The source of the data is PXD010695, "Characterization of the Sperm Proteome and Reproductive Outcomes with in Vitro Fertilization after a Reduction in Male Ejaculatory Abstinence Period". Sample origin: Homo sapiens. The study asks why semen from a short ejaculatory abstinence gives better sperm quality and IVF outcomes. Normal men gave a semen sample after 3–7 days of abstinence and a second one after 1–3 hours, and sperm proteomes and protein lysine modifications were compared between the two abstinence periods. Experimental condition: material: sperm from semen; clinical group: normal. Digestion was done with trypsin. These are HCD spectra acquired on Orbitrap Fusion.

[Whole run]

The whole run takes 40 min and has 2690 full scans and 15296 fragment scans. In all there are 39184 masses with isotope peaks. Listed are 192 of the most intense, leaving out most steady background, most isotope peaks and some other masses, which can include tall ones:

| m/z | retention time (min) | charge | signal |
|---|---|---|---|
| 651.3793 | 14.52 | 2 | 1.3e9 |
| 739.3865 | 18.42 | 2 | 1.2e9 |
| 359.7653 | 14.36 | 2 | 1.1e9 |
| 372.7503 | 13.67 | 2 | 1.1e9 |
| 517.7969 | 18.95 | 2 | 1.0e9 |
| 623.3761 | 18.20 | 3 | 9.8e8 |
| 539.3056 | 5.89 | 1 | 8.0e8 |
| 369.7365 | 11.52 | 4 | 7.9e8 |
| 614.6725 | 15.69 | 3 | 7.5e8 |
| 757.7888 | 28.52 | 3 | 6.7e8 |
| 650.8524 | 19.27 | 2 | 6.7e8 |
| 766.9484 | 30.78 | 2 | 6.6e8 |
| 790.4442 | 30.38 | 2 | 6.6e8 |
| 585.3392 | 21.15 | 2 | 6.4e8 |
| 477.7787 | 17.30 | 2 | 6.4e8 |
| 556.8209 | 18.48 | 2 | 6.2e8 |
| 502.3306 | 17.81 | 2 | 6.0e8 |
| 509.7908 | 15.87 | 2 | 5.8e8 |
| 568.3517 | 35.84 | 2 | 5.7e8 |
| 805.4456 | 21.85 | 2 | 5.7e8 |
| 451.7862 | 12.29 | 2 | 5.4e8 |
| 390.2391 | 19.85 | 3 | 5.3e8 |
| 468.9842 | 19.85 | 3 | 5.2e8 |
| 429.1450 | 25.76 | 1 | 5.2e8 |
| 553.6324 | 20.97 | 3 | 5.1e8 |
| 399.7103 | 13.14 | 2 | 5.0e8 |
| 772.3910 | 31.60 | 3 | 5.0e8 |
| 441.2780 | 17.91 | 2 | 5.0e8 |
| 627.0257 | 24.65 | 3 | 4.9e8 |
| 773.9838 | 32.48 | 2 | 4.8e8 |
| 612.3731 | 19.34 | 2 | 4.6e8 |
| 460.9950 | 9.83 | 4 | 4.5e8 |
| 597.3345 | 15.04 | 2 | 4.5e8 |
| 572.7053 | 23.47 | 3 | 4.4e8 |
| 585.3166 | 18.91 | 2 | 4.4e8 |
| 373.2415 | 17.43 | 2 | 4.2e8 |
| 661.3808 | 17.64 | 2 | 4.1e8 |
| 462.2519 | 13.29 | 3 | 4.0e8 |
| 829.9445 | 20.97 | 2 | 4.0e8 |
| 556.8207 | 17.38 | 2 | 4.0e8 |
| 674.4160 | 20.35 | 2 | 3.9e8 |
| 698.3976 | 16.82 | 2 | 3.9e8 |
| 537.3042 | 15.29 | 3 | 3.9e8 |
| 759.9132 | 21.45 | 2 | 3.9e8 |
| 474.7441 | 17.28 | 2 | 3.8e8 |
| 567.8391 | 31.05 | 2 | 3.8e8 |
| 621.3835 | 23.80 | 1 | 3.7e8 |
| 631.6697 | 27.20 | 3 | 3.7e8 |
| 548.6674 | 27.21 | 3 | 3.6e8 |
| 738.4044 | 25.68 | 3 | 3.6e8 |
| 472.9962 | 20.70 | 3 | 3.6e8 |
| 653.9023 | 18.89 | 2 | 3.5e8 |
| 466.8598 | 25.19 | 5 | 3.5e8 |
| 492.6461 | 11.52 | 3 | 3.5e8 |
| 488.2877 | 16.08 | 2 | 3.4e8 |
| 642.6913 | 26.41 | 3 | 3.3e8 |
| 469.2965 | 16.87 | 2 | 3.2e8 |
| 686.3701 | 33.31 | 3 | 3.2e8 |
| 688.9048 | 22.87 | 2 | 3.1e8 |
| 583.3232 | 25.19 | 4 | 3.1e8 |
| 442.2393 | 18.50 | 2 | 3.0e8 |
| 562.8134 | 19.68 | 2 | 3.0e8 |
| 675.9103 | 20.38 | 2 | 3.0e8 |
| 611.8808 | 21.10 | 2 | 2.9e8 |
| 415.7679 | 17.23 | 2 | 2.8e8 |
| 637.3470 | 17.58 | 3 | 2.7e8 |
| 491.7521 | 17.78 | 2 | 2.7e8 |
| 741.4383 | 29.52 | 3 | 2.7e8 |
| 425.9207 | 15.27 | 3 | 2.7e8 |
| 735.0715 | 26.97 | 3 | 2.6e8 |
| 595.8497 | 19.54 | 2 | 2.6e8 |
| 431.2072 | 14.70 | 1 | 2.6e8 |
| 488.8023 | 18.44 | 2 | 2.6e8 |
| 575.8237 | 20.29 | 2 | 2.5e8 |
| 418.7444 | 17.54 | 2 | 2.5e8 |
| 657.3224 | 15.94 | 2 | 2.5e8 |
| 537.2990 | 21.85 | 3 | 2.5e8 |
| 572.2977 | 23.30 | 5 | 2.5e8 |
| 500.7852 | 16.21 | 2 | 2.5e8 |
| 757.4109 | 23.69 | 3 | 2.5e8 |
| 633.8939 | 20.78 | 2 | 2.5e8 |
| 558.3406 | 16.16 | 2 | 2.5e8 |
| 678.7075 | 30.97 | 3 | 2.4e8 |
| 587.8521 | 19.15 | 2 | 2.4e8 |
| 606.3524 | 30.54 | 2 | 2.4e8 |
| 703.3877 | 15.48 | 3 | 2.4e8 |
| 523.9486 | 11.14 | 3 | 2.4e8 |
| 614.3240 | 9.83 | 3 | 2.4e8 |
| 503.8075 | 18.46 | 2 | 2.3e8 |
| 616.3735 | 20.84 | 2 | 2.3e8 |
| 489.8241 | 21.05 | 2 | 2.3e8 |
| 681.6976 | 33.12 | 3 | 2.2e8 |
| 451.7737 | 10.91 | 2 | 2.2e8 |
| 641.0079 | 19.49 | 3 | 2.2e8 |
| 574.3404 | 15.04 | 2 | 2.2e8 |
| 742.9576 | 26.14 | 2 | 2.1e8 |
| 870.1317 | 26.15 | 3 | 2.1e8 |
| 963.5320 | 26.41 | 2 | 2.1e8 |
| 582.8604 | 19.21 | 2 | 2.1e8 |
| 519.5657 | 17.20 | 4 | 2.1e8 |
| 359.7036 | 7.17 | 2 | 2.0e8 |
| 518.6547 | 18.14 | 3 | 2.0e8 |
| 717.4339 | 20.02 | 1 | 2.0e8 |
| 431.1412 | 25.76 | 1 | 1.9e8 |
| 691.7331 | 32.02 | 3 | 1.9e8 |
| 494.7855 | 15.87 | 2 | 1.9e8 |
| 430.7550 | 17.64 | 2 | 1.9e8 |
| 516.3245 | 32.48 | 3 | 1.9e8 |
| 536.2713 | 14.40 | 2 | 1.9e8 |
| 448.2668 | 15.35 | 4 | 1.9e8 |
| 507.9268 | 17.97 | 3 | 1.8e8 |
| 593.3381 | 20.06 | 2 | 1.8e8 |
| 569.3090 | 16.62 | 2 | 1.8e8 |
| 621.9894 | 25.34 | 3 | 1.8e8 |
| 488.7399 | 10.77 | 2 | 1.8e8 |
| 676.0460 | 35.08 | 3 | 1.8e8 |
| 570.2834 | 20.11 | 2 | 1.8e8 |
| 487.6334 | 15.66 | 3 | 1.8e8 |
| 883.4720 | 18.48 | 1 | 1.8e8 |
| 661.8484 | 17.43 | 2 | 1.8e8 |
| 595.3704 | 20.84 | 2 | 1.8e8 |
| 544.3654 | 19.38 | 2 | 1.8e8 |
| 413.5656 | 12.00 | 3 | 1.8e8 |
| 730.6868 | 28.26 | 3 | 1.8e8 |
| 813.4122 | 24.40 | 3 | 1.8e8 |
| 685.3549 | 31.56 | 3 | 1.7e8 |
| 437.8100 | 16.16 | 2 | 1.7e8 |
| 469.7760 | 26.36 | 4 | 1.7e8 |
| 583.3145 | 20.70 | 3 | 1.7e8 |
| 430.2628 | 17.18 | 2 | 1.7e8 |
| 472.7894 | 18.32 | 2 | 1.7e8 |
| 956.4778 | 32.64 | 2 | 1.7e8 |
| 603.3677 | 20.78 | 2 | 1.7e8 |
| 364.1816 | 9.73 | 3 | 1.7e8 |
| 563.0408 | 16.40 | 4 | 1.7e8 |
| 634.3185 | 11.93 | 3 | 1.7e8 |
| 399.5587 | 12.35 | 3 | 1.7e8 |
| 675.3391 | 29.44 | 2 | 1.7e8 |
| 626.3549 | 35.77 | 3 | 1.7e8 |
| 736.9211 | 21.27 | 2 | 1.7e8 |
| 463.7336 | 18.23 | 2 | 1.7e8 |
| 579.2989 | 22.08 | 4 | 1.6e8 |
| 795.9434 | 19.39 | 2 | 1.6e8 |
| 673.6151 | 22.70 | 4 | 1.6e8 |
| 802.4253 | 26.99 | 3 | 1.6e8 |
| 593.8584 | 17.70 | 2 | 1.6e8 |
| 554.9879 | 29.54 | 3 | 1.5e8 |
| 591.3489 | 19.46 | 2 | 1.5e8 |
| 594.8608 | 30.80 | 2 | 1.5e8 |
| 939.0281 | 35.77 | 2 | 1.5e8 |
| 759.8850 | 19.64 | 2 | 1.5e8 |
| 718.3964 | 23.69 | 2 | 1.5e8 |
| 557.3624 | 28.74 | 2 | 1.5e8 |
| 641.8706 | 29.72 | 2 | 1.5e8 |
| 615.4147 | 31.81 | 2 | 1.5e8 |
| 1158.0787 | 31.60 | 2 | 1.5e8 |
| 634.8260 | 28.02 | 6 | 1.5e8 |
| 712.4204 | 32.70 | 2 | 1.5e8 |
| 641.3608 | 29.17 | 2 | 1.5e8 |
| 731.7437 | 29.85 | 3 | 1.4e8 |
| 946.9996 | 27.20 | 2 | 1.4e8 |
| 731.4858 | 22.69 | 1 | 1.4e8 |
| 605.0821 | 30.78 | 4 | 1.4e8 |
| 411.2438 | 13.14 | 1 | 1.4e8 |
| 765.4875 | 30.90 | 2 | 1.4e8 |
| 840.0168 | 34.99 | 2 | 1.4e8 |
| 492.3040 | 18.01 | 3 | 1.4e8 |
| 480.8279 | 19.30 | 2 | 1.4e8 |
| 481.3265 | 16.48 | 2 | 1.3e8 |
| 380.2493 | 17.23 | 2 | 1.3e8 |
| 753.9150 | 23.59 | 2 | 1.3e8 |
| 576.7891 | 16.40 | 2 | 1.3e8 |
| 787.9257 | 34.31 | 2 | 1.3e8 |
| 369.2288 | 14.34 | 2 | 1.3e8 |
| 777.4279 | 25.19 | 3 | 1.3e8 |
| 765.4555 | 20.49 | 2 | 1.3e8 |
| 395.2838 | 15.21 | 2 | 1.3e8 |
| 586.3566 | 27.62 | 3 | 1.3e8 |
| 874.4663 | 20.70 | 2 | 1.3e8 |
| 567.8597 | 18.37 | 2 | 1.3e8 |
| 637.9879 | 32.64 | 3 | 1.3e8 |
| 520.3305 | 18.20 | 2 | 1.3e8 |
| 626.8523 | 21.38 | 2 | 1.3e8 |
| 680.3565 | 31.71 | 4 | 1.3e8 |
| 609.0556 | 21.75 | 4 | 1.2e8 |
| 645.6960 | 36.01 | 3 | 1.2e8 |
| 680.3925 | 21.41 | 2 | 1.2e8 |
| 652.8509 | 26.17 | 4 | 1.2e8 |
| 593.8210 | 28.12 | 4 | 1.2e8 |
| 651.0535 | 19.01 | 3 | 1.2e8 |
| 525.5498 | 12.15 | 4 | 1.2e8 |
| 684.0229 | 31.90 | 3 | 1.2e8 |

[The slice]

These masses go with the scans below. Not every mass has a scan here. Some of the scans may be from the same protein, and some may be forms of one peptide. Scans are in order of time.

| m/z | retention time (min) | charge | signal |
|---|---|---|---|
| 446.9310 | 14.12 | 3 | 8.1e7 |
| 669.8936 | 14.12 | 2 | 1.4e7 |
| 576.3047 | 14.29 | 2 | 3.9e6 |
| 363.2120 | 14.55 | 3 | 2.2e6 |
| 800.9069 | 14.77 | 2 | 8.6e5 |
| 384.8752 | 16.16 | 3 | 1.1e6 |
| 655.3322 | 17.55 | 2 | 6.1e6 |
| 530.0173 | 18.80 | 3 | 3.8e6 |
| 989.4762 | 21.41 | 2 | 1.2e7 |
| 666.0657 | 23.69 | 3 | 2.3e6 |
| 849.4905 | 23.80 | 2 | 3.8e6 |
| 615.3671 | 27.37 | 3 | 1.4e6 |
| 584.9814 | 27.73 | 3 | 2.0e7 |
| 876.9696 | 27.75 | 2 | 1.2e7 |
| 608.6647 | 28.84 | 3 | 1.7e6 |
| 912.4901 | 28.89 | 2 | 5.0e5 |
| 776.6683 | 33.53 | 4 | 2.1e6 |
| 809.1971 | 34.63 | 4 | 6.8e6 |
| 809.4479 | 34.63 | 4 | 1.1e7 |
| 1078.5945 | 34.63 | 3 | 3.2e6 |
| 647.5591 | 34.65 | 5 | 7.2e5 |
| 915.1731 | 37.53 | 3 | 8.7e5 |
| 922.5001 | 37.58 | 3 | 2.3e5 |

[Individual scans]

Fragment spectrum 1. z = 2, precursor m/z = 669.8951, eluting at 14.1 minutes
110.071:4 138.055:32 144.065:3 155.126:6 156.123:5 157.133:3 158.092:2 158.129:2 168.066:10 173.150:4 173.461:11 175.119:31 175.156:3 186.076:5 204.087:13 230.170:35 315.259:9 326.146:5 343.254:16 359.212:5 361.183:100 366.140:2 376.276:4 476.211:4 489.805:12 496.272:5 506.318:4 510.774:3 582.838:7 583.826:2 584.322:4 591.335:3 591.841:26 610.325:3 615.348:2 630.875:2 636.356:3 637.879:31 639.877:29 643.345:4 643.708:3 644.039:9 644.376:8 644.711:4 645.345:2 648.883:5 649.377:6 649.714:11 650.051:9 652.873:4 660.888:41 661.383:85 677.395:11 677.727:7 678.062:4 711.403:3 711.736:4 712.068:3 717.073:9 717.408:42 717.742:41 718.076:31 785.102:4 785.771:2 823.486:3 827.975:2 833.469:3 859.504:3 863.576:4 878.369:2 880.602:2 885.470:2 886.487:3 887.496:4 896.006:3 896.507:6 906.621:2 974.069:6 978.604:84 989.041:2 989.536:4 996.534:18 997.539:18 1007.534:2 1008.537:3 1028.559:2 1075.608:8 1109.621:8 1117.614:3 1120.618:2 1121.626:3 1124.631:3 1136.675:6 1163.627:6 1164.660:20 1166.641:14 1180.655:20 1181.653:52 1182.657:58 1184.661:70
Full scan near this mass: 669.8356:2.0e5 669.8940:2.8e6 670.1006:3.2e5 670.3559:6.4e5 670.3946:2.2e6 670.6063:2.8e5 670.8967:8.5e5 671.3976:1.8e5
Assigned peaks: y1-NH3 = 158.092; y1 = 175.119; tag ion = 230.170; a1 = 315.259; b1 = 343.254; y3 = 361.183; y4 = 476.211; b4 2+ = 489.805; b2 = 506.318; b6 2+ = 582.838; int(YK[TMT6plex]D) = 636.356; prec-H2O 2+ = 660.888; prec-NH3 2+ = 661.383; y5 = 833.469; b3 = 863.576; b4 = 978.604; y6 = 996.534; y6 13C = 997.539; a6 = 1136.675; b6 = 1164.660
Top hit: [TMT6plex]-IYK[TMT6plex]DGER
ID confidence: 0.90
Competing matches: [TMT6plex]-LYK[TMT6plex]DGER (0.05)
The sequence fits with Ile and with Leu.
Source protein: cAMP-dependent protein kinase type II-alpha regulatory subunit (PRKAR2A, P13861) (or a close relative)

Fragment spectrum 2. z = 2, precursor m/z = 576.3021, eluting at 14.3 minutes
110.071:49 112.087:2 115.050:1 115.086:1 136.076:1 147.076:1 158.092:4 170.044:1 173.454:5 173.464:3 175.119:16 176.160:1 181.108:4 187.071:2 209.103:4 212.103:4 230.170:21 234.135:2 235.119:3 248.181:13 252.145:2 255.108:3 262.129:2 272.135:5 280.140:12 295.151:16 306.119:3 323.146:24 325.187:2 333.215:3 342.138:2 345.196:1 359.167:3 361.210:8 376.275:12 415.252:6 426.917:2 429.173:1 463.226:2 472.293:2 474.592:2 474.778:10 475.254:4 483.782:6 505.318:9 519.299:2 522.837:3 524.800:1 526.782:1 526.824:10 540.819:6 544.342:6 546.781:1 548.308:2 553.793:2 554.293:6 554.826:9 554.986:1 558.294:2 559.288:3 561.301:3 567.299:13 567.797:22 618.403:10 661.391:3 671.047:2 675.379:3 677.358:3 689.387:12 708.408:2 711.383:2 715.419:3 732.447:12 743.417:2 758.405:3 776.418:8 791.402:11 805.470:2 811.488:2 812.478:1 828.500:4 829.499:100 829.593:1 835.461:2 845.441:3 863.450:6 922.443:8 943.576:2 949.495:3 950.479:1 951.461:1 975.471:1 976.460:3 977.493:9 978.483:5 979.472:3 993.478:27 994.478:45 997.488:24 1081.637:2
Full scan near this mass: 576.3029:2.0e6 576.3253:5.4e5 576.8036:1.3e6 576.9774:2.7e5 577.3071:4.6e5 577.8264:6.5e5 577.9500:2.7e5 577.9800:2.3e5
Assigned peaks: imm R-NH3 = 112.087; y1-NH3 = 158.092; y1 = 175.119; tag ion = 230.170; y2-NH3 = 272.135; a1 = 333.215; y3-NH3 = 359.167; b1 = 361.210; y4 = 463.226; b2 = 475.254; a3 = 548.308; b3-H2O = 558.294; y5-NH3 = 559.288; prec-H2O 2+ = 567.299; prec-NH3 2+ = 567.797; a4 = 661.391; y6 = 677.358; b4 = 689.387; b5-H2O = 758.405; b5 = 776.418; y7 = 791.402; a6 = 835.461; b6-H2O = 845.441; b6 = 863.450; a7 = 949.495; b7 = 977.493
Top hit: [TMT6plex]-MNTLSSNR
ID confidence: 0.90
Source protein: Dual specificity testis-specific protein kinase 2 (TESK2, Q96S53)

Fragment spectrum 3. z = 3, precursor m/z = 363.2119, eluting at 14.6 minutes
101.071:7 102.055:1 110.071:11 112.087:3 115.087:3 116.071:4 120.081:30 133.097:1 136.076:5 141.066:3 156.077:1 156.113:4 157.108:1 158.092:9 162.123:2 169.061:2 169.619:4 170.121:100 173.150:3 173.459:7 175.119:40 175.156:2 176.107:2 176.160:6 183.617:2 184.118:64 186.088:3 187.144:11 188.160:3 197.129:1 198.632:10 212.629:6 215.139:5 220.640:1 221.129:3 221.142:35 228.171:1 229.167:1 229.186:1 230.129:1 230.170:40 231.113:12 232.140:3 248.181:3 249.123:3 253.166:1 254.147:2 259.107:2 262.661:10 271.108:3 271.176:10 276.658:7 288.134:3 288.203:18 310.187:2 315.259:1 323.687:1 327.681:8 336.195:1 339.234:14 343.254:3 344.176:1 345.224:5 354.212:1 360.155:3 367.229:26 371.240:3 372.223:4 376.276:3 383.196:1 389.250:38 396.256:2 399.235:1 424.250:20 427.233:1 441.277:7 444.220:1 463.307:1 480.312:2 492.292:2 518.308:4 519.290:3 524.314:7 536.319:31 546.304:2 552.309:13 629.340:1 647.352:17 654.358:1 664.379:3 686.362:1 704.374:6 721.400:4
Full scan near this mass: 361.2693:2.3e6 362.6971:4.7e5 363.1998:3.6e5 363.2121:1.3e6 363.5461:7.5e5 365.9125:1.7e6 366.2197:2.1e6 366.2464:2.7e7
Assigned peaks: imm Q = 101.071; imm H = 110.071; imm R-NH3 = 112.087; imm F = 120.081; y1-H2O = 157.108; y1-NH3 = 158.092; y1 = 175.119; b1 2+ = 184.118; int(GQ) = 186.088; int(TL-CO) = 187.144; int(TL-H2O) = 197.129; b2 2+ = 212.629; int(TL) = 215.139; int(FT-CO) = 221.129; tag ion = 230.170; int(FT-H2O) = 231.113; int(FT) = 249.123; y2-NH3 = 271.176; b3 2+ = 276.658; y2 = 288.203; y5-H2O 2+ = 323.687; a1 = 339.234; b1 = 367.229; y3-H2O = 371.240; y3-NH3 = 372.223; y3 = 389.250; a2 = 396.256; b2 = 424.250; y4-H2O = 518.308; y4-NH3 = 519.290; a3 = 524.314; y4 = 536.319; b3 = 552.309; y5-NH3 = 647.352; y5 = 664.379; y6-NH3 = 704.374; y6 = 721.400
Top hit: [TMT6plex]-HGQFTLR
ID confidence: 0.99
Source protein: Signal recognition particle subunit SRP54 (SRP54, P61011)

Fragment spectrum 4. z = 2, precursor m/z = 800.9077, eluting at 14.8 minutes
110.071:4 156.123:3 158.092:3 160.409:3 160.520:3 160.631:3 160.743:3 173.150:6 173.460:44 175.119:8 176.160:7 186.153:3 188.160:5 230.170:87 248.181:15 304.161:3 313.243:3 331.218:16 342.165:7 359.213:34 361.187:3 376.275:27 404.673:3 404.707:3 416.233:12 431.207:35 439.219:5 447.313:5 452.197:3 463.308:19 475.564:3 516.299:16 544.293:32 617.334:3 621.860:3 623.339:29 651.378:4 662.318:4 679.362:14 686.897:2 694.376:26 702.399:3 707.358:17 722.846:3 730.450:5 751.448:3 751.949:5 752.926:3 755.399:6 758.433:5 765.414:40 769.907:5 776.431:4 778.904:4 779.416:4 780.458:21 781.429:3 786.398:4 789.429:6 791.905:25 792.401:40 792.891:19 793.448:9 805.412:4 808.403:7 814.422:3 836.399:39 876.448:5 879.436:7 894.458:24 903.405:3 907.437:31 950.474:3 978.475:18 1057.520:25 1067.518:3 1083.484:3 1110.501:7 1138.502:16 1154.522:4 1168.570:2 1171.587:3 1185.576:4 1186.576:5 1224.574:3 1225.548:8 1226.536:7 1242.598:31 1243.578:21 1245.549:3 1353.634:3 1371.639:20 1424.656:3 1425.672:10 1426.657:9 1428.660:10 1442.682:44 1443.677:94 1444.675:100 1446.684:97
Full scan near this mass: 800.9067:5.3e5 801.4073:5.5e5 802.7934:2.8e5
Assigned peaks: tag ion = 230.170; a1 = 331.218; b1 = 359.213; y1 = 376.275; b2 = 416.233; y6-NH3 2+ = 439.219; y2 = 463.308; a3 = 516.299; b3 = 544.293; y3 = 623.339; a4 = 679.362; y4 = 694.376; b4 = 707.358; y5 = 765.414; prec-H2O 2+ = 791.905; prec-NH3 2+ = 792.401; a5 = 808.403; b5 = 836.399; y6-H2O = 876.448; a6 = 879.436; y6 = 894.458; b6 = 907.437; a7 = 950.474; b7 = 978.475; y7 = 1057.520; b8 = 1138.502; y8 = 1185.576; y8 13C = 1186.576; b9 = 1225.548; y9 = 1242.598
Top hit: [TMT6plex]-EGQYEAAC[Carbamidomethyl]SK[TMT6plex]
ID confidence: 0.99
Source protein: Intraflagellar transport protein 70B (IFT70B, Q8N4P2) (or a close relative)

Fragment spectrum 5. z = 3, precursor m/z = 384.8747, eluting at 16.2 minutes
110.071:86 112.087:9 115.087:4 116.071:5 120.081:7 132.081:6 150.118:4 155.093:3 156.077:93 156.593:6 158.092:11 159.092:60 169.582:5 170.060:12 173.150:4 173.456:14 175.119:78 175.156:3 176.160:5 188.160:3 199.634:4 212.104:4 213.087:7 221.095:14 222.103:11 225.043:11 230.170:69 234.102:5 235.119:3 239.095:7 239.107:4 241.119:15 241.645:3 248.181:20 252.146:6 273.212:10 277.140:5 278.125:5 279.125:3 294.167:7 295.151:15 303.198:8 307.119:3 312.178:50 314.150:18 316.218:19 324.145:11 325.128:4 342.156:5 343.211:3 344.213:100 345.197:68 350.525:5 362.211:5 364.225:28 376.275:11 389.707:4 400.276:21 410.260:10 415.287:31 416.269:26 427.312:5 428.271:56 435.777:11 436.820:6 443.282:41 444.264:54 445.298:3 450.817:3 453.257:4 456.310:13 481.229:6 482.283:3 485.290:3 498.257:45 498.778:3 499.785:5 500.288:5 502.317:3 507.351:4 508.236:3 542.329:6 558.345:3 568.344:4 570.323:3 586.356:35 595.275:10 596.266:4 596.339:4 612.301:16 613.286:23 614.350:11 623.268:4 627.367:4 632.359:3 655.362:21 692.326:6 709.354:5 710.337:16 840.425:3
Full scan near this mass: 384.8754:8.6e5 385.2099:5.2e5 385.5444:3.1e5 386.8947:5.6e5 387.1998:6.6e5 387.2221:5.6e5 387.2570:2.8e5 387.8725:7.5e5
Assigned peaks: imm H = 110.071; imm R-NH3 = 112.087; y2 2+ = 156.593; y1-NH3 = 158.092; imm W = 159.092; y1 = 175.119; int(PN[Deamidated]) = 213.087; tag ion = 230.170; y3-NH3 2+ = 241.119; y2-H2O = 294.167; y2-NH3 = 295.151; y2 = 312.178; a1 = 316.218; int(WH) = 324.145; b1 = 344.213; a2 = 415.287; b2 = 443.282; y3-NH3 = 481.229; y3 = 498.257; y4-H2O = 595.275; y4 = 613.286; a4 = 627.367; b4 = 655.362; y5 = 710.337
Top hit: [TMT6plex]-NVPN[Deamidated]WHR
ID confidence: 0.80
Competing matches: [TMT6plex]-N[Deamidated]VPNWHR (0.15)
The peaks do not settle the modification site.
Source protein: GTP-binding nuclear protein Ran (RAN, P62826)

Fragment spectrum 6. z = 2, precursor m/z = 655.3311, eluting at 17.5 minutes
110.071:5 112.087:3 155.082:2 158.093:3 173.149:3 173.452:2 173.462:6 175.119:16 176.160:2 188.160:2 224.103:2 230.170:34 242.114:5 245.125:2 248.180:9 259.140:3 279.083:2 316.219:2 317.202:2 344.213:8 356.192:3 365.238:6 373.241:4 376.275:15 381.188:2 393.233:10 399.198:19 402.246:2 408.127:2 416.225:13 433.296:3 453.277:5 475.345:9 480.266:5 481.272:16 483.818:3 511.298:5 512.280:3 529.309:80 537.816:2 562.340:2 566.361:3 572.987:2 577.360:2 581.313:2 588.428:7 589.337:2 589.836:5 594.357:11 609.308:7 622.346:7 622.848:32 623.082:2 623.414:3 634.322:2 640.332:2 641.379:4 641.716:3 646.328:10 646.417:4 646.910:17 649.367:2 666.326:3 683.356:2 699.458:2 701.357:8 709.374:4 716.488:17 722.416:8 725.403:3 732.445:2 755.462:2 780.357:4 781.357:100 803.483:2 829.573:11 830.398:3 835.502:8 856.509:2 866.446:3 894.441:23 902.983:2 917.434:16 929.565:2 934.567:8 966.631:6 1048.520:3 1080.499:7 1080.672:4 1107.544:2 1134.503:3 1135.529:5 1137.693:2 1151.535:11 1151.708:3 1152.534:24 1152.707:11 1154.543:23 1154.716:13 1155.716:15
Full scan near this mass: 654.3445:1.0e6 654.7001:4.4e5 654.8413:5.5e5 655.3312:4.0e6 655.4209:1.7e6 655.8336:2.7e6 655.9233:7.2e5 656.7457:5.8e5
Assigned peaks: imm R-NH3 = 112.087; int(PG) = 155.082; y1-NH3 = 158.093; y1 = 175.119; int(PGS-H2O) = 224.103; tag ion = 230.170; int(PGS) = 242.114; y2-NH3 = 245.125; a1 = 365.238; b1 = 393.233; y4-NH3 = 399.198; y4 = 416.225; b2 = 480.266; y5-H2O = 511.298; y5-NH3 = 512.280; y5 = 529.309; a3 = 581.313; b3 = 609.308; prec-H2O 2+ = 646.328; b4 = 666.326; y7 = 701.357; b5 = 781.357; y8 = 830.398; a6 = 866.446; b6 = 894.441; y9 = 917.434; b8 = 1048.520
Top hit: [TMT6plex]-YSEGDLPGSR
ID confidence: 0.99
Source protein: Intraflagellar transport protein 70B (IFT70B, Q8N4P2) (or a close relative)
Looks chimeric with: [TMT6plex]-NHIQLVK[TMT6plex] (2+, m/z 655.42): y1 = 376.275; y2 = 475.345; b2 = 481.272; y3 = 588.428; b3 = 594.357; y4 = 716.488; b4 = 722.416; y5 = 829.573; b5 = 835.502; b6 = 934.567; y6 = 966.631

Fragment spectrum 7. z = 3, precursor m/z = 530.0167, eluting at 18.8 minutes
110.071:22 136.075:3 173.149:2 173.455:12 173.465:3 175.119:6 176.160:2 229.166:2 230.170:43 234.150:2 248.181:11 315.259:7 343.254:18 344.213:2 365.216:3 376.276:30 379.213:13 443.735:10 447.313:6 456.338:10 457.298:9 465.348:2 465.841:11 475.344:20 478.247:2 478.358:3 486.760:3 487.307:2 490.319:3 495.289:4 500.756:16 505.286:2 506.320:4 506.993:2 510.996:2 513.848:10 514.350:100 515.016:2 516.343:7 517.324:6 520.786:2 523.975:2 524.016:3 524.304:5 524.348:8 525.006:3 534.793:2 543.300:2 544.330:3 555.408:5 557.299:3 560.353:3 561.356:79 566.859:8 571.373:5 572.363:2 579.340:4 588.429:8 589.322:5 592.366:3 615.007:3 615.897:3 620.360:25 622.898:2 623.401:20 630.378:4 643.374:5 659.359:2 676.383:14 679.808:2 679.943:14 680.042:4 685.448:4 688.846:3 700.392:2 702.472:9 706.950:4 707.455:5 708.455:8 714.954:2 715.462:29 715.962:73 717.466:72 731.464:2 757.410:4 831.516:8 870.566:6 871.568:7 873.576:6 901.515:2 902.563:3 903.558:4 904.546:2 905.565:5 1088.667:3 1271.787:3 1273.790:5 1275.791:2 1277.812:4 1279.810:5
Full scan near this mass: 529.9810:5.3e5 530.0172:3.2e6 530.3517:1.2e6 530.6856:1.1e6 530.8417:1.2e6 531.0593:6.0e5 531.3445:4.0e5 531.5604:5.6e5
Assigned peaks: tag ion = 230.170; a1 = 315.259; b1 = 343.254; y1 = 376.276; y2 = 447.313; b2 = 456.338; b5 2+ = 514.350; y5 2+ = 517.324; prec-H2O 3+ = 524.016; prec-NH3 3+ = 524.348; y3-NH3 = 544.330; b3 = 555.408; y3 = 561.356; y6 2+ = 566.859; b6 2+ = 571.373; int(VK[TMT6plex]N[Deamidated]) = 572.363; y7 2+ = 623.401; y4-NH3 = 659.359; y4 = 676.383; int(IVK[TMT6plex]N[Deamidated]) = 685.448
Top hit: [TMT6plex]-IIVK[TMT6plex]N[Deamidated]NAK[TMT6plex]
ID confidence: 0.99
Source protein: cAMP-dependent protein kinase type II-alpha regulatory subunit (PRKAR2A, P13861) (or a close relative)

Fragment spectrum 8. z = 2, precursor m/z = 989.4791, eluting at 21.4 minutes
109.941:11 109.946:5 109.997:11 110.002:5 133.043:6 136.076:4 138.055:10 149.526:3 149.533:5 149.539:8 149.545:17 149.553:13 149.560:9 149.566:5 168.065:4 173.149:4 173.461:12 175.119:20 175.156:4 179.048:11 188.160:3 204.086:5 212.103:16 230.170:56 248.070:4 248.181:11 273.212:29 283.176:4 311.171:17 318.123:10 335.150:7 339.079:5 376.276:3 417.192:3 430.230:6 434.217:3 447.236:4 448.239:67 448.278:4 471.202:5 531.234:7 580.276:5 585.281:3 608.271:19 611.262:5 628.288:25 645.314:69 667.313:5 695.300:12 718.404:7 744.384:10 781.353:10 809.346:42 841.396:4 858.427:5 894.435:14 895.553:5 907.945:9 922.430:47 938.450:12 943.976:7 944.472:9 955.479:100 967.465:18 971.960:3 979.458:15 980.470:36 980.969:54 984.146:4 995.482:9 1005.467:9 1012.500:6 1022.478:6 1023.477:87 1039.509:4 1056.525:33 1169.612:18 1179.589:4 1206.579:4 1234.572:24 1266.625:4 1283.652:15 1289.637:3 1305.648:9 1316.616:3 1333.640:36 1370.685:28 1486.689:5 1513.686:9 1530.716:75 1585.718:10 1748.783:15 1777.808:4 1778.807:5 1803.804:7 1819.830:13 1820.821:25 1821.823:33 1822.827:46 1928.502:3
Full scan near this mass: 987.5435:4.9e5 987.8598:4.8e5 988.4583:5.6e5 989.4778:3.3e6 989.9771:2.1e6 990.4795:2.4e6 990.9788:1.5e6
Assigned peaks: no ion series assigned
Top hit: unassigned

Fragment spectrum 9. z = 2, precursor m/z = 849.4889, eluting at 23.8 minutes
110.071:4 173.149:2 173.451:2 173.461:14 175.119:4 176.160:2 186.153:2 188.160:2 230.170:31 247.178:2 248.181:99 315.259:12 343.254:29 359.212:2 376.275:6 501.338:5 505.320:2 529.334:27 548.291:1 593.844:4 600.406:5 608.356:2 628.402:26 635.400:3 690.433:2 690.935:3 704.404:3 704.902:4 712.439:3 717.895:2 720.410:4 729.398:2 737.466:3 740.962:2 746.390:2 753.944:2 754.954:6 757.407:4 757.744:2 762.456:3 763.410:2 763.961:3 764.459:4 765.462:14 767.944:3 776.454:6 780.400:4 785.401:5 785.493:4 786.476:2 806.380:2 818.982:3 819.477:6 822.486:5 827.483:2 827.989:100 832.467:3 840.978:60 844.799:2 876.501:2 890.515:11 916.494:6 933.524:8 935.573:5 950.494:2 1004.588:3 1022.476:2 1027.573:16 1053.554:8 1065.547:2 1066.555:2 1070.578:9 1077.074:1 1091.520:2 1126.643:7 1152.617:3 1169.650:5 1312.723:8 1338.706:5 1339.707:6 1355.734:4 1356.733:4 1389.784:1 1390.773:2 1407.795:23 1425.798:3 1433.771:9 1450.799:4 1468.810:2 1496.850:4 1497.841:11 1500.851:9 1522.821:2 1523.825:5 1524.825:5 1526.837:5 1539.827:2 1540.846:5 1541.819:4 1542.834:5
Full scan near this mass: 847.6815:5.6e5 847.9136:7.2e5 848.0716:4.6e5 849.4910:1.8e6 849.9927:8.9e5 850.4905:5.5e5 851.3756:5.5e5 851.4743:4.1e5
Assigned peaks: imm H = 110.071; tag ion = 230.170; a1 = 315.259; b1 = 343.254; y1 = 376.275; a4 = 737.466; y5 = 762.456; b4 = 765.462; y6 = 819.477; prec-NH3 2+ = 840.978; y7-NH3 = 916.494; y7 = 933.524; y10-NH3 = 1338.706; y10-NH3 13C = 1339.707; y10 = 1355.734; y10 13C = 1356.733
Top hit: [TMT6plex]-IHVWNGESGIK[TMT6plex]
ID confidence: 0.99
Source protein: WD repeat-containing protein 82 (WDR82, Q6UXN9)

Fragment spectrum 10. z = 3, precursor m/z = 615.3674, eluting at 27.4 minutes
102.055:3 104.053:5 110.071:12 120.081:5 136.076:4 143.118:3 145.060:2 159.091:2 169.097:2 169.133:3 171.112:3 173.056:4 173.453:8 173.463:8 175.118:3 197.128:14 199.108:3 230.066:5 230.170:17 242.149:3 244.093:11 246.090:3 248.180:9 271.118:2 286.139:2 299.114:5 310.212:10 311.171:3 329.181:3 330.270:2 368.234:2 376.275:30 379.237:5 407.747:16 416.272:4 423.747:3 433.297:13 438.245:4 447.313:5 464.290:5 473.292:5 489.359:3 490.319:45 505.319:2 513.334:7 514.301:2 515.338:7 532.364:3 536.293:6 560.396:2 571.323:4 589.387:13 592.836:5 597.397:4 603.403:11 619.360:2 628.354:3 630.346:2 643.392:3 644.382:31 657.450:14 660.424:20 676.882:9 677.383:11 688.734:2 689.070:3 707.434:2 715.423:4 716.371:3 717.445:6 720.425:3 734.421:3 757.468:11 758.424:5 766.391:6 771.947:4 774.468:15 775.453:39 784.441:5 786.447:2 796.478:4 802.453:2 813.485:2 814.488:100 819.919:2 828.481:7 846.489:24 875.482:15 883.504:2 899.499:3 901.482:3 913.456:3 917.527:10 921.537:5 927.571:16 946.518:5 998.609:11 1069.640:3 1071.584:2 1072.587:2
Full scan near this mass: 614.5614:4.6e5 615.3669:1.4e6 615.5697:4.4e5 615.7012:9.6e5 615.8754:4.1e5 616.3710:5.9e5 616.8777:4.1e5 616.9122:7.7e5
Assigned peaks: imm E = 102.055; int(LG-CO) = 143.118; int(N[Deamidated]G-CO) = 145.060; int(LG) = 171.112; int(N[Deamidated]G) = 173.056; tag ion = 230.170; int(GIA) = 242.149; int(AN[Deamidated]G) = 244.093; int(N[Deamidated]GI) = 286.139; y1 = 376.275; b2 = 416.272; y6 2+ = 423.747; y2-NH3 = 473.292; y2 = 490.319; b3 = 515.338; y3 = 603.403; y4-NH3 = 643.392; b4 = 644.382; y4 = 660.424; b5 = 757.468; y5-NH3 = 758.424; y5 = 775.453; b6-H2O = 796.478; b6 = 814.488; y6 = 846.489; y7 = 917.527; b7 = 927.571; b8 = 998.609; b9 = 1069.640
Top hit: [TMT6plex]-SVVELGIAAN[Deamidated]GINK[TMT6plex]
ID confidence: 0.99
Source protein: Choline transporter-like protein 5 (SLC44A5, Q8NCS7)

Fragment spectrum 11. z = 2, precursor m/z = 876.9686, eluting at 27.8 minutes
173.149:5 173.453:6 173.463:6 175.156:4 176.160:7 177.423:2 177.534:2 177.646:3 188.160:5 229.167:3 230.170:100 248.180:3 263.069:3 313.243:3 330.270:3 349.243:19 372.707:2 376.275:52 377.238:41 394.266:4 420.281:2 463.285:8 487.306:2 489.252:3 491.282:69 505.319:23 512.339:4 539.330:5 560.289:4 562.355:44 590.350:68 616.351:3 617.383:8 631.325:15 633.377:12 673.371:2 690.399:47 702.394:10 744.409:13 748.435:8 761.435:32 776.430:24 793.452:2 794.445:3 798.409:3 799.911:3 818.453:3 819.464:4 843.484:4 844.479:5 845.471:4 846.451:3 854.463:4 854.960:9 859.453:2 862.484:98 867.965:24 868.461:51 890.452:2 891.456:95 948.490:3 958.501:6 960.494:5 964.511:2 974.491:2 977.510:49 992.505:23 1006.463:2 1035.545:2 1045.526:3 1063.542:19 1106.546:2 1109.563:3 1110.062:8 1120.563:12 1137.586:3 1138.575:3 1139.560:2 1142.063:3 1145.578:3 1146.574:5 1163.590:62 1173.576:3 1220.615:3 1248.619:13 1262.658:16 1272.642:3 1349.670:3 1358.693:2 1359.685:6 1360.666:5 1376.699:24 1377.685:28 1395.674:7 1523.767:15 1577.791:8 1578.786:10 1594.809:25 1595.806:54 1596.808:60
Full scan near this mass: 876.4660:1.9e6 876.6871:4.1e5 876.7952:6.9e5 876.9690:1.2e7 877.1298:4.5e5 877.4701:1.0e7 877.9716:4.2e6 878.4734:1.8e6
Assigned peaks: tag ion = 230.170; a1 = 349.243; y5-NH3 2+ = 372.707; y1 = 376.275; b1 = 377.238; a2 = 463.285; y2-H2O = 487.306; b2 = 491.282; y2 = 505.319; a3 = 562.355; b3 = 590.350; y3-NH3 = 616.351; y3 = 633.377; y4-NH3 = 673.371; y4 = 690.399; y5-NH3 = 744.409; a4 = 748.435; y5 = 761.435; b4 = 776.430; y6-H2O = 844.479; y6 = 862.484; prec-H2O 2+ = 867.965; prec-NH3 2+ = 868.461; b5 = 891.456; a6 = 964.511; b6-H2O = 974.491; y7 = 977.510; b6 = 992.505; a7 = 1035.545; b7-H2O = 1045.526; b7 = 1063.542; b8 = 1120.563; y8-H2O = 1145.578; y8 = 1163.590; b9 = 1248.619; y9 = 1262.658; y10-H2O = 1358.693; y10-NH3 = 1359.685; y10 = 1376.699
Top hit: [TMT6plex]-FNVWDTAGQEK[TMT6plex]
ID confidence: 0.99
Source protein: GTP-binding nuclear protein Ran (RAN, P62826)

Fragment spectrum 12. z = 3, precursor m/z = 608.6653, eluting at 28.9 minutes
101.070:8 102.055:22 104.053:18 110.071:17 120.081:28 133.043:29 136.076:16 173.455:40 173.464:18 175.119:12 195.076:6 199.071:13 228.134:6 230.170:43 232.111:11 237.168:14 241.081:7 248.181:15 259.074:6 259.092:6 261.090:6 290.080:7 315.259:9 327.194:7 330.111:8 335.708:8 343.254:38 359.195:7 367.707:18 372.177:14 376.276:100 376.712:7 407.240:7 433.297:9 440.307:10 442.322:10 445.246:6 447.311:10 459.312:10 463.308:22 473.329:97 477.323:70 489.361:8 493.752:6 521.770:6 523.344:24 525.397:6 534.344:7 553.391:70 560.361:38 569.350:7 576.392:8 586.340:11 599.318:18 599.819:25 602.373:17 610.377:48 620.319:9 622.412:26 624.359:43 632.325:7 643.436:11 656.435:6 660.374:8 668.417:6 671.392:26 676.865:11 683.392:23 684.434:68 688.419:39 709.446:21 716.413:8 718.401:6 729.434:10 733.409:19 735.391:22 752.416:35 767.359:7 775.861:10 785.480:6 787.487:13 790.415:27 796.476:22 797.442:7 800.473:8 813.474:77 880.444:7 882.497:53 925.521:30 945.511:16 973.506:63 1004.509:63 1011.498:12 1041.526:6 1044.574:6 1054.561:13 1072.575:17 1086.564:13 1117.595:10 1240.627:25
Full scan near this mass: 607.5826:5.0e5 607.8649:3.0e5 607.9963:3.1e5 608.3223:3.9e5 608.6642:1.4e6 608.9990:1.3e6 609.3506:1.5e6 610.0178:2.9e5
Assigned peaks: imm Q = 101.070; imm E = 102.055; imm M = 104.053; imm C(cam) = 133.043; tag ion = 230.170; a1 = 315.259; b1 = 343.254; y4-H2O 2+ = 367.707; y1 = 376.276; y4 2+ = 376.712; b2 = 440.307; y2-H2O = 459.312; y2 = 477.323; a3 = 525.397; b3 = 553.391; y3-CH4SO = 560.361; y3 = 624.359; a4 = 656.435; b4 = 684.434; y4-CH4SO = 688.419; y4-NH3 = 735.391; y4 = 752.416; a5 = 785.480; y5-CH4SO = 787.487; b5 = 813.474; a6 = 945.511; b6 = 973.506; a7 = 1044.574; b7-H2O = 1054.561; b7 = 1072.575
Top hit: [TMT6plex]-LPLMEC[Carbamidomethyl]VQM[Oxidation]TK[TMT6plex]
ID confidence: 0.99
Source protein: ATP-dependent 6-phosphofructokinase, liver type (PFKL, P17858)

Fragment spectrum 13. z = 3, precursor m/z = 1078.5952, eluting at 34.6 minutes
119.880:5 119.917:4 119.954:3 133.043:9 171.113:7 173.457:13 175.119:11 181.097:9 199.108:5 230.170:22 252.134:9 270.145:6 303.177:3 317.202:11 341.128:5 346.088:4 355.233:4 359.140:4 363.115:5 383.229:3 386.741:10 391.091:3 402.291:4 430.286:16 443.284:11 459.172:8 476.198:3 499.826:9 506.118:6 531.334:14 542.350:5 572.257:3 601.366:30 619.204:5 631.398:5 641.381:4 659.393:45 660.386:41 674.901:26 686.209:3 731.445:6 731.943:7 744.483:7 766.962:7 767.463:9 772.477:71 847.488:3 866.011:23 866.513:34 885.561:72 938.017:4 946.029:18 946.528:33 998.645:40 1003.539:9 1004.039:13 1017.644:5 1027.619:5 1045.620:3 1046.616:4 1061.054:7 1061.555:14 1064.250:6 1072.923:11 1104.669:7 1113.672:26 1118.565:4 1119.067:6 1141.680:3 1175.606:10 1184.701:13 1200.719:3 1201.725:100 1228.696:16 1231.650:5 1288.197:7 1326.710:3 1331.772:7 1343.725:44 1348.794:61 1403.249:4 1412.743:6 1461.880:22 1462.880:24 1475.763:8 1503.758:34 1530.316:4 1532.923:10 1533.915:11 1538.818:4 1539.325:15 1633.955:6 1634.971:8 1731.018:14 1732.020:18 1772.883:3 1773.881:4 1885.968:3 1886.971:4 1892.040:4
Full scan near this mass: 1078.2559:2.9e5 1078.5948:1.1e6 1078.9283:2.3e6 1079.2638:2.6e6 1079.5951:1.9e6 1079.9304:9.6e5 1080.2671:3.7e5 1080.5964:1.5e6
Assigned peaks: imm C(cam) = 133.043; int(PT-CO) = 171.113; y1 = 175.119; int(PT-H2O) = 181.097; int(PT) = 199.108; tag ion = 230.170; int(PTA-H2O) = 252.134; int(PTA) = 270.145; y2 = 303.177; b1 = 317.202; int(C[Carbamidomethyl]PT-H2O) = 341.128; int(DDD) = 346.088; int(QLL) = 355.233; int(C[Carbamidomethyl]PT) = 359.140; int(PTAI) = 383.229; int(DDC[Carbamidomethyl]) = 391.091; a2 = 402.291; b2 = 430.286; int(LDDD) = 459.172; int(DDDC[Carbamidomethyl]) = 506.118; b3 = 531.334; int(PSK[TMT6plex]) = 542.350; y8 2+ = 601.366; a4 = 631.398; b4-H2O = 641.381; b4 = 659.393; y5 = 660.386; y9 2+ = 674.901; y10 2+ = 731.445; y10 2+ 13C = 731.943; a5 = 744.483; y11 2+ = 766.962; y11 2+ 13C = 767.463; b5 = 772.477; y13 2+ = 866.011; y13 2+ 13C = 866.513; b6 = 885.561; y14 2+ = 946.029; y14 2+ 13C = 946.528; b7 = 998.645; y15 2+ = 1003.539; y15 2+ 13C = 1004.039; y6 = 1017.644; y16 2+ = 1061.054; y16 2+ 13C = 1061.555; prec-NH3 3+ = 1072.923; y7 = 1104.669; b8 = 1113.672; y17 2+ = 1118.565; y17 2+ 13C = 1119.067; y8-NH3 = 1184.701; y8 = 1201.725; b9 = 1228.696; y19 2+ = 1231.650; y20 2+ = 1288.197; b10-NH3 = 1326.710; y9-NH3 = 1331.772; b10 = 1343.725; y9 = 1348.794; y10 = 1461.880; y10 13C = 1462.880; a11 = 1475.763; b11 = 1503.758; b23 2+ = 1530.316; y11 = 1532.923; y11 13C = 1533.915; y12 = 1633.955; y12 13C = 1634.971; y13 = 1731.018; y13 13C = 1732.020; b14 = 1772.883; b14 13C = 1773.881; b15 = 1885.968; b15 13C = 1886.971
Top hit: [TMT6plex]-SLTQLLLDDDC[Carbamidomethyl]PTAIFPSK[TMT6plex]PFLQR
ID confidence: 0.99
Source protein: Choline transporter-like protein 5 (SLC44A5, Q8NCS7)

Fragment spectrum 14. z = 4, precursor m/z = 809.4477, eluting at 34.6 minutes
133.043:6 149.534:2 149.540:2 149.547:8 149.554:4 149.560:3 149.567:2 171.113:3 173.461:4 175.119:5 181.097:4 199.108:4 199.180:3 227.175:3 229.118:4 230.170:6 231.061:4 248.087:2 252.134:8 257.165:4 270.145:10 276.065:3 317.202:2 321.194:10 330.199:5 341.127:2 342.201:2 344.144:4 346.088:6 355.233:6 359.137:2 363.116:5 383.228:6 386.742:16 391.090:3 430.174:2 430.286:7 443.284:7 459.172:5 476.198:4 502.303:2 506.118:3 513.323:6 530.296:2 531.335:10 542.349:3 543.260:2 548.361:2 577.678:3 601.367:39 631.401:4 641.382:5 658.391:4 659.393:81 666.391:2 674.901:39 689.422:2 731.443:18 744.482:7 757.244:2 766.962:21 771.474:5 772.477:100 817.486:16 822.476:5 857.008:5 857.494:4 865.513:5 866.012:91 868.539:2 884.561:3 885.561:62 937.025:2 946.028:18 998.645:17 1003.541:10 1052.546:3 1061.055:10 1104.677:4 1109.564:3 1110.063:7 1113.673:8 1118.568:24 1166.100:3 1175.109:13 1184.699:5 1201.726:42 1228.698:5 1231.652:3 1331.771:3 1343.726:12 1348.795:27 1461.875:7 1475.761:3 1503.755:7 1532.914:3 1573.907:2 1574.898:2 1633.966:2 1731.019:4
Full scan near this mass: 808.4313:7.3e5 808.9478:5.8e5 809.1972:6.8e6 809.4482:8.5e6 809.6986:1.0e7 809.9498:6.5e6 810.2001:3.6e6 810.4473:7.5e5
Assigned peaks: imm C(cam) = 133.043; int(PT-CO) = 171.113; y1 = 175.119; int(PT-H2O) = 181.097; int(PT) = 199.108; int(LL-CO) = 199.180; int(LL) = 227.175; int(LD) = 229.118; tag ion = 230.170; int(DD) = 231.061; int(PTA-H2O) = 252.134; int(PTA) = 270.145; int(DC[Carbamidomethyl]) = 276.065; b1 = 317.202; int(C[Carbamidomethyl]PT-H2O) = 341.127; int(LLD) = 342.201; int(LDD) = 344.144; int(DDD) = 346.088; int(QLL) = 355.233; int(C[Carbamidomethyl]PT) = 359.137; int(PTAI) = 383.228; int(DDC[Carbamidomethyl]) = 391.090; int(C[Carbamidomethyl]PTA) = 430.174; b2 = 430.286; int(LDDD) = 459.172; int(DDDC[Carbamidomethyl]) = 506.118; b3-H2O = 513.323; int(PTAIF) = 530.296; b3 = 531.335; int(PSK[TMT6plex]) = 542.349; y13 3+ = 577.678; y8 2+ = 601.367; a4 = 631.401; b4-H2O = 641.382; b4 = 659.393; y9-NH3 2+ = 666.391; y9 2+ = 674.901; int(FPSK[TMT6plex]) = 689.422; y10 2+ = 731.443; a5 = 744.482; y11 2+ = 766.962; b5 = 772.477; y12 2+ = 817.486; y13-H2O 2+ = 857.008; y13-NH3 2+ = 857.494; y13 2+ = 866.012; b6-NH3 = 868.539; b6 = 885.561; y14-H2O 2+ = 937.025; y14 2+ = 946.028; b7 = 998.645; y15 2+ = 1003.541; y16-NH3 2+ = 1052.546; y16 2+ = 1061.055; y7 = 1104.677; y17-H2O 2+ = 1109.564; y17-NH3 2+ = 1110.063; b8 = 1113.673; y17 2+ = 1118.568; y18-H2O 2+ = 1166.100; y18 2+ = 1175.109; y8-NH3 = 1184.699; y8 = 1201.726; b9 = 1228.698; y19 2+ = 1231.652; y9-NH3 = 1331.771; b10 = 1343.726; y9 = 1348.795; y10 = 1461.875; a11 = 1475.761; b11 = 1503.755; y11 = 1532.914; y12 = 1633.966; y13 = 1731.019
Top hit: [TMT6plex]-SLTQLLLDDDC[Carbamidomethyl]PTAIFPSK[TMT6plex]PFLQR isolated at M+1
ID confidence: 0.99
Source protein: Choline transporter-like protein 5 (SLC44A5, Q8NCS7)

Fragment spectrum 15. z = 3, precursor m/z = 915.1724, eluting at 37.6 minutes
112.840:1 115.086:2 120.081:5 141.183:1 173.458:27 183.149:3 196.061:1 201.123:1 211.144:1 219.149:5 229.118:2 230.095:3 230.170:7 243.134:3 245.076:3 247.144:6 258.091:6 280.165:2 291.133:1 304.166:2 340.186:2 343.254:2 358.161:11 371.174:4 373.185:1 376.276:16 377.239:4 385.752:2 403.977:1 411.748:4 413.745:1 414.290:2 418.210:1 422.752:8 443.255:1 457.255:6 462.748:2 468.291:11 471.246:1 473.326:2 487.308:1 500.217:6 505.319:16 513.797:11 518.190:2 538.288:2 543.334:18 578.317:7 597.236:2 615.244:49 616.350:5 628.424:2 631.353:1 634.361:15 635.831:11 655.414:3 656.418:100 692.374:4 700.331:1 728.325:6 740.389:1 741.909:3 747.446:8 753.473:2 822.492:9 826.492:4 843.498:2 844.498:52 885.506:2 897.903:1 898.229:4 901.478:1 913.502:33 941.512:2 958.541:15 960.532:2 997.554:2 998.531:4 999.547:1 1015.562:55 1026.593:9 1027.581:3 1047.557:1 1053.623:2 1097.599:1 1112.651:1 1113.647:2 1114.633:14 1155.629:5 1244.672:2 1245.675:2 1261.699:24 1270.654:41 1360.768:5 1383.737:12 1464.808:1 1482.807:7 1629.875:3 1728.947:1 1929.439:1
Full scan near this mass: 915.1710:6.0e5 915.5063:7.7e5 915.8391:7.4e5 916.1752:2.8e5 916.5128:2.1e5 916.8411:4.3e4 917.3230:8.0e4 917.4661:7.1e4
Assigned peaks: imm F = 120.081; int(LP-CO) = 183.149; int(DL-CO) = 201.123; int(LP) = 211.144; int(VF-CO) = 219.149; int(DL) = 229.118; int(PC[Carbamidomethyl]-CO) = 230.095; tag ion = 230.170; int(EL) = 243.134; int(ED) = 245.076; int(VF) = 247.144; int(PC[Carbamidomethyl]) = 258.091; int(FVG) = 304.166; int(ELP) = 340.186; b1 = 343.254; int(LED) = 358.161; int(LPC[Carbamidomethyl]) = 371.174; y1 = 376.276; y5-H2O 2+ = 413.745; b2 = 414.290; int(FVGN) = 418.210; y5 2+ = 422.752; int(LEDL) = 471.246; y2-H2O = 487.308; int(ELPC[Carbamidomethyl]) = 500.217; y2 = 505.319; int(C[Carbamidomethyl]LED) = 518.190; b3 = 543.334; int(PC[Carbamidomethyl]LED) = 615.244; y3-H2O = 616.350; a4 = 628.424; y9 2+ = 631.353; y3 = 634.361; b4 = 656.418; int(PC[Carbamidomethyl]LEDL) = 728.325; y4 = 747.446; b5 = 753.473; y5-H2O = 826.492; y5 = 844.498; a6 = 885.506; b6 = 913.502; y6-NH3 = 941.512; y6 = 958.541; y7-H2O = 997.554; y7-NH3 = 998.531; y7 = 1015.562; b7 = 1026.593; y8-NH3 = 1097.599; y8 = 1114.633; b8 = 1155.629; y9-NH3 = 1244.672; y9-NH3 13C = 1245.675; y9 = 1261.699; b9 = 1270.654; y10 = 1360.768; b10 = 1383.737; b11-H2O = 1464.808; b11 = 1482.807; b12 = 1629.875; b13 = 1728.947
Top hit: [TMT6plex]-LAELPC[Carbamidomethyl]LEDLVFVGNPLEEK[TMT6plex]
ID confidence: 0.99
Source protein: Dynein axonemal light chain 1 (DNAL1, Q4LDG9)

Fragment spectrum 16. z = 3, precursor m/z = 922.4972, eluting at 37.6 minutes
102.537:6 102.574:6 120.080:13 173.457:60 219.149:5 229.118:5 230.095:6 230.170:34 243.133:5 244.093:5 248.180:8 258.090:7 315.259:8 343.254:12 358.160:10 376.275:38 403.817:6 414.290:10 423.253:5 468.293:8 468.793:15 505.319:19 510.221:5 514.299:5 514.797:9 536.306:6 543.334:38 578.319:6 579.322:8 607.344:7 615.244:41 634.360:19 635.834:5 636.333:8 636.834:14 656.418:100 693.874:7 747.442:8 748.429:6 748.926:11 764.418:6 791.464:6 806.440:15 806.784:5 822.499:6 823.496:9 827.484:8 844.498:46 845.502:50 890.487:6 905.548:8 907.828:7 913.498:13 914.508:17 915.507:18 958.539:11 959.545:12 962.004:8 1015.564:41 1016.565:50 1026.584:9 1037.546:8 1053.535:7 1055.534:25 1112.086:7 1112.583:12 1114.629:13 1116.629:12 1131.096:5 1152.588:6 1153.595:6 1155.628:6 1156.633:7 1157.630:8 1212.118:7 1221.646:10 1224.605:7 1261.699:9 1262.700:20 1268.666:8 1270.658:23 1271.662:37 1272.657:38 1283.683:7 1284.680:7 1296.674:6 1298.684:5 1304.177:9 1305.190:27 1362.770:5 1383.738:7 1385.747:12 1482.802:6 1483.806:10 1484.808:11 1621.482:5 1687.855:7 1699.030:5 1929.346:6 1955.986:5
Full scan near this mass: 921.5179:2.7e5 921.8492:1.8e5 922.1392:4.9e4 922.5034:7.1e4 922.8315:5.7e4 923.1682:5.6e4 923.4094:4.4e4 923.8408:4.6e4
Assigned peaks: no ion series assigned
Top hit: no reliable match

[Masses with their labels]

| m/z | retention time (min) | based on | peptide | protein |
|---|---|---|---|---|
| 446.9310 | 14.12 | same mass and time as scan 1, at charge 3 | [TMT6plex]-IYK[TMT6plex]DGER | PRKAR2A (or a close relative) |
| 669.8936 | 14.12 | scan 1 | [TMT6plex]-IYK[TMT6plex]DGER | PRKAR2A (or a close relative) |
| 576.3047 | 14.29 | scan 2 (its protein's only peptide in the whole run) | [TMT6plex]-MNTLSSNR | TESK2 (rests on one peptide) |
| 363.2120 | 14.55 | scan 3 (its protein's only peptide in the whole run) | [TMT6plex]-HGQFTLR | SRP54 (rests on one peptide) |
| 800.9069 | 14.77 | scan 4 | [TMT6plex]-EGQYEAAC[Carbamidomethyl]SK[TMT6plex] | IFT70B (or a close relative) |
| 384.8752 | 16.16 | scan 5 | [TMT6plex]-NVPN[Deamidated]WHR (site uncertain) | RAN |
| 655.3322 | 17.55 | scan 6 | [TMT6plex]-YSEGDLPGSR | IFT70B (or a close relative) |
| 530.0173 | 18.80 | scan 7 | [TMT6plex]-IIVK[TMT6plex]N[Deamidated]NAK[TMT6plex] | PRKAR2A (or a close relative) |
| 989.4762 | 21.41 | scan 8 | not assigned | - |
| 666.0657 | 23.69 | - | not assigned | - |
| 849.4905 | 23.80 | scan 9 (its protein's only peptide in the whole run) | [TMT6plex]-IHVWNGESGIK[TMT6plex] | WDR82 (rests on one peptide) |
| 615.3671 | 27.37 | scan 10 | [TMT6plex]-SVVELGIAAN[Deamidated]GINK[TMT6plex] | SLC44A5 |
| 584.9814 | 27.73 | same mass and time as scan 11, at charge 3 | [TMT6plex]-FNVWDTAGQEK[TMT6plex] | RAN |
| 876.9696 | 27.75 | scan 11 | [TMT6plex]-FNVWDTAGQEK[TMT6plex] | RAN |
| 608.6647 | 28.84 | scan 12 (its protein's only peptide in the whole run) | [TMT6plex]-LPLMEC[Carbamidomethyl]VQM[Oxidation]TK[TMT6plex] | PFKL (rests on one peptide) |
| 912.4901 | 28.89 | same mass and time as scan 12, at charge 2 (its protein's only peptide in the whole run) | [TMT6plex]-LPLMEC[Carbamidomethyl]VQM[Oxidation]TK[TMT6plex] | PFKL (rests on one peptide) |
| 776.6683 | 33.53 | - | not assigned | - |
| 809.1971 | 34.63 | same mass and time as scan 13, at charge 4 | [TMT6plex]-SLTQLLLDDDC[Carbamidomethyl]PTAIFPSK[TMT6plex]PFLQR | SLC44A5 |
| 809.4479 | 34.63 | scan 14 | [TMT6plex]-SLTQLLLDDDC[Carbamidomethyl]PTAIFPSK[TMT6plex]PFLQR isolated at M+1 | SLC44A5 |
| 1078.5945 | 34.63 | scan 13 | [TMT6plex]-SLTQLLLDDDC[Carbamidomethyl]PTAIFPSK[TMT6plex]PFLQR | SLC44A5 |
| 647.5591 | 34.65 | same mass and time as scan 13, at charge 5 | [TMT6plex]-SLTQLLLDDDC[Carbamidomethyl]PTAIFPSK[TMT6plex]PFLQR | SLC44A5 |
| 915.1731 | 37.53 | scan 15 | [TMT6plex]-LAELPC[Carbamidomethyl]LEDLVFVGNPLEEK[TMT6plex] | DNAL1 |
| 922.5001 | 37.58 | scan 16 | not assigned | - |

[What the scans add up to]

- Scans 1 and 7: 2 peptides of cAMP-dependent protein kinase type II-alpha regulatory subunit (PRKAR2A, P13861). These scans cover residues 240-247 and 281-287 of its 404 residues. Each could also come from a close relative.
- Scans 4 and 6: 2 peptides of Intraflagellar transport protein 70B (IFT70B, Q8N4P2). These scans cover residues 124-133 and 167-176 of its 665 residues. Each could also come from a close relative.
- Scans 5 and 11: 2 peptides of GTP-binding nuclear protein Ran (RAN, P62826). These scans cover residues 61-71 and 100-106 of its 216 residues.
- Scans 10, 13 and 14: 2 peptides of Choline transporter-like protein 5 (SLC44A5, Q8NCS7). These scans cover residues 158-181 and 210-223 of its 719 residues.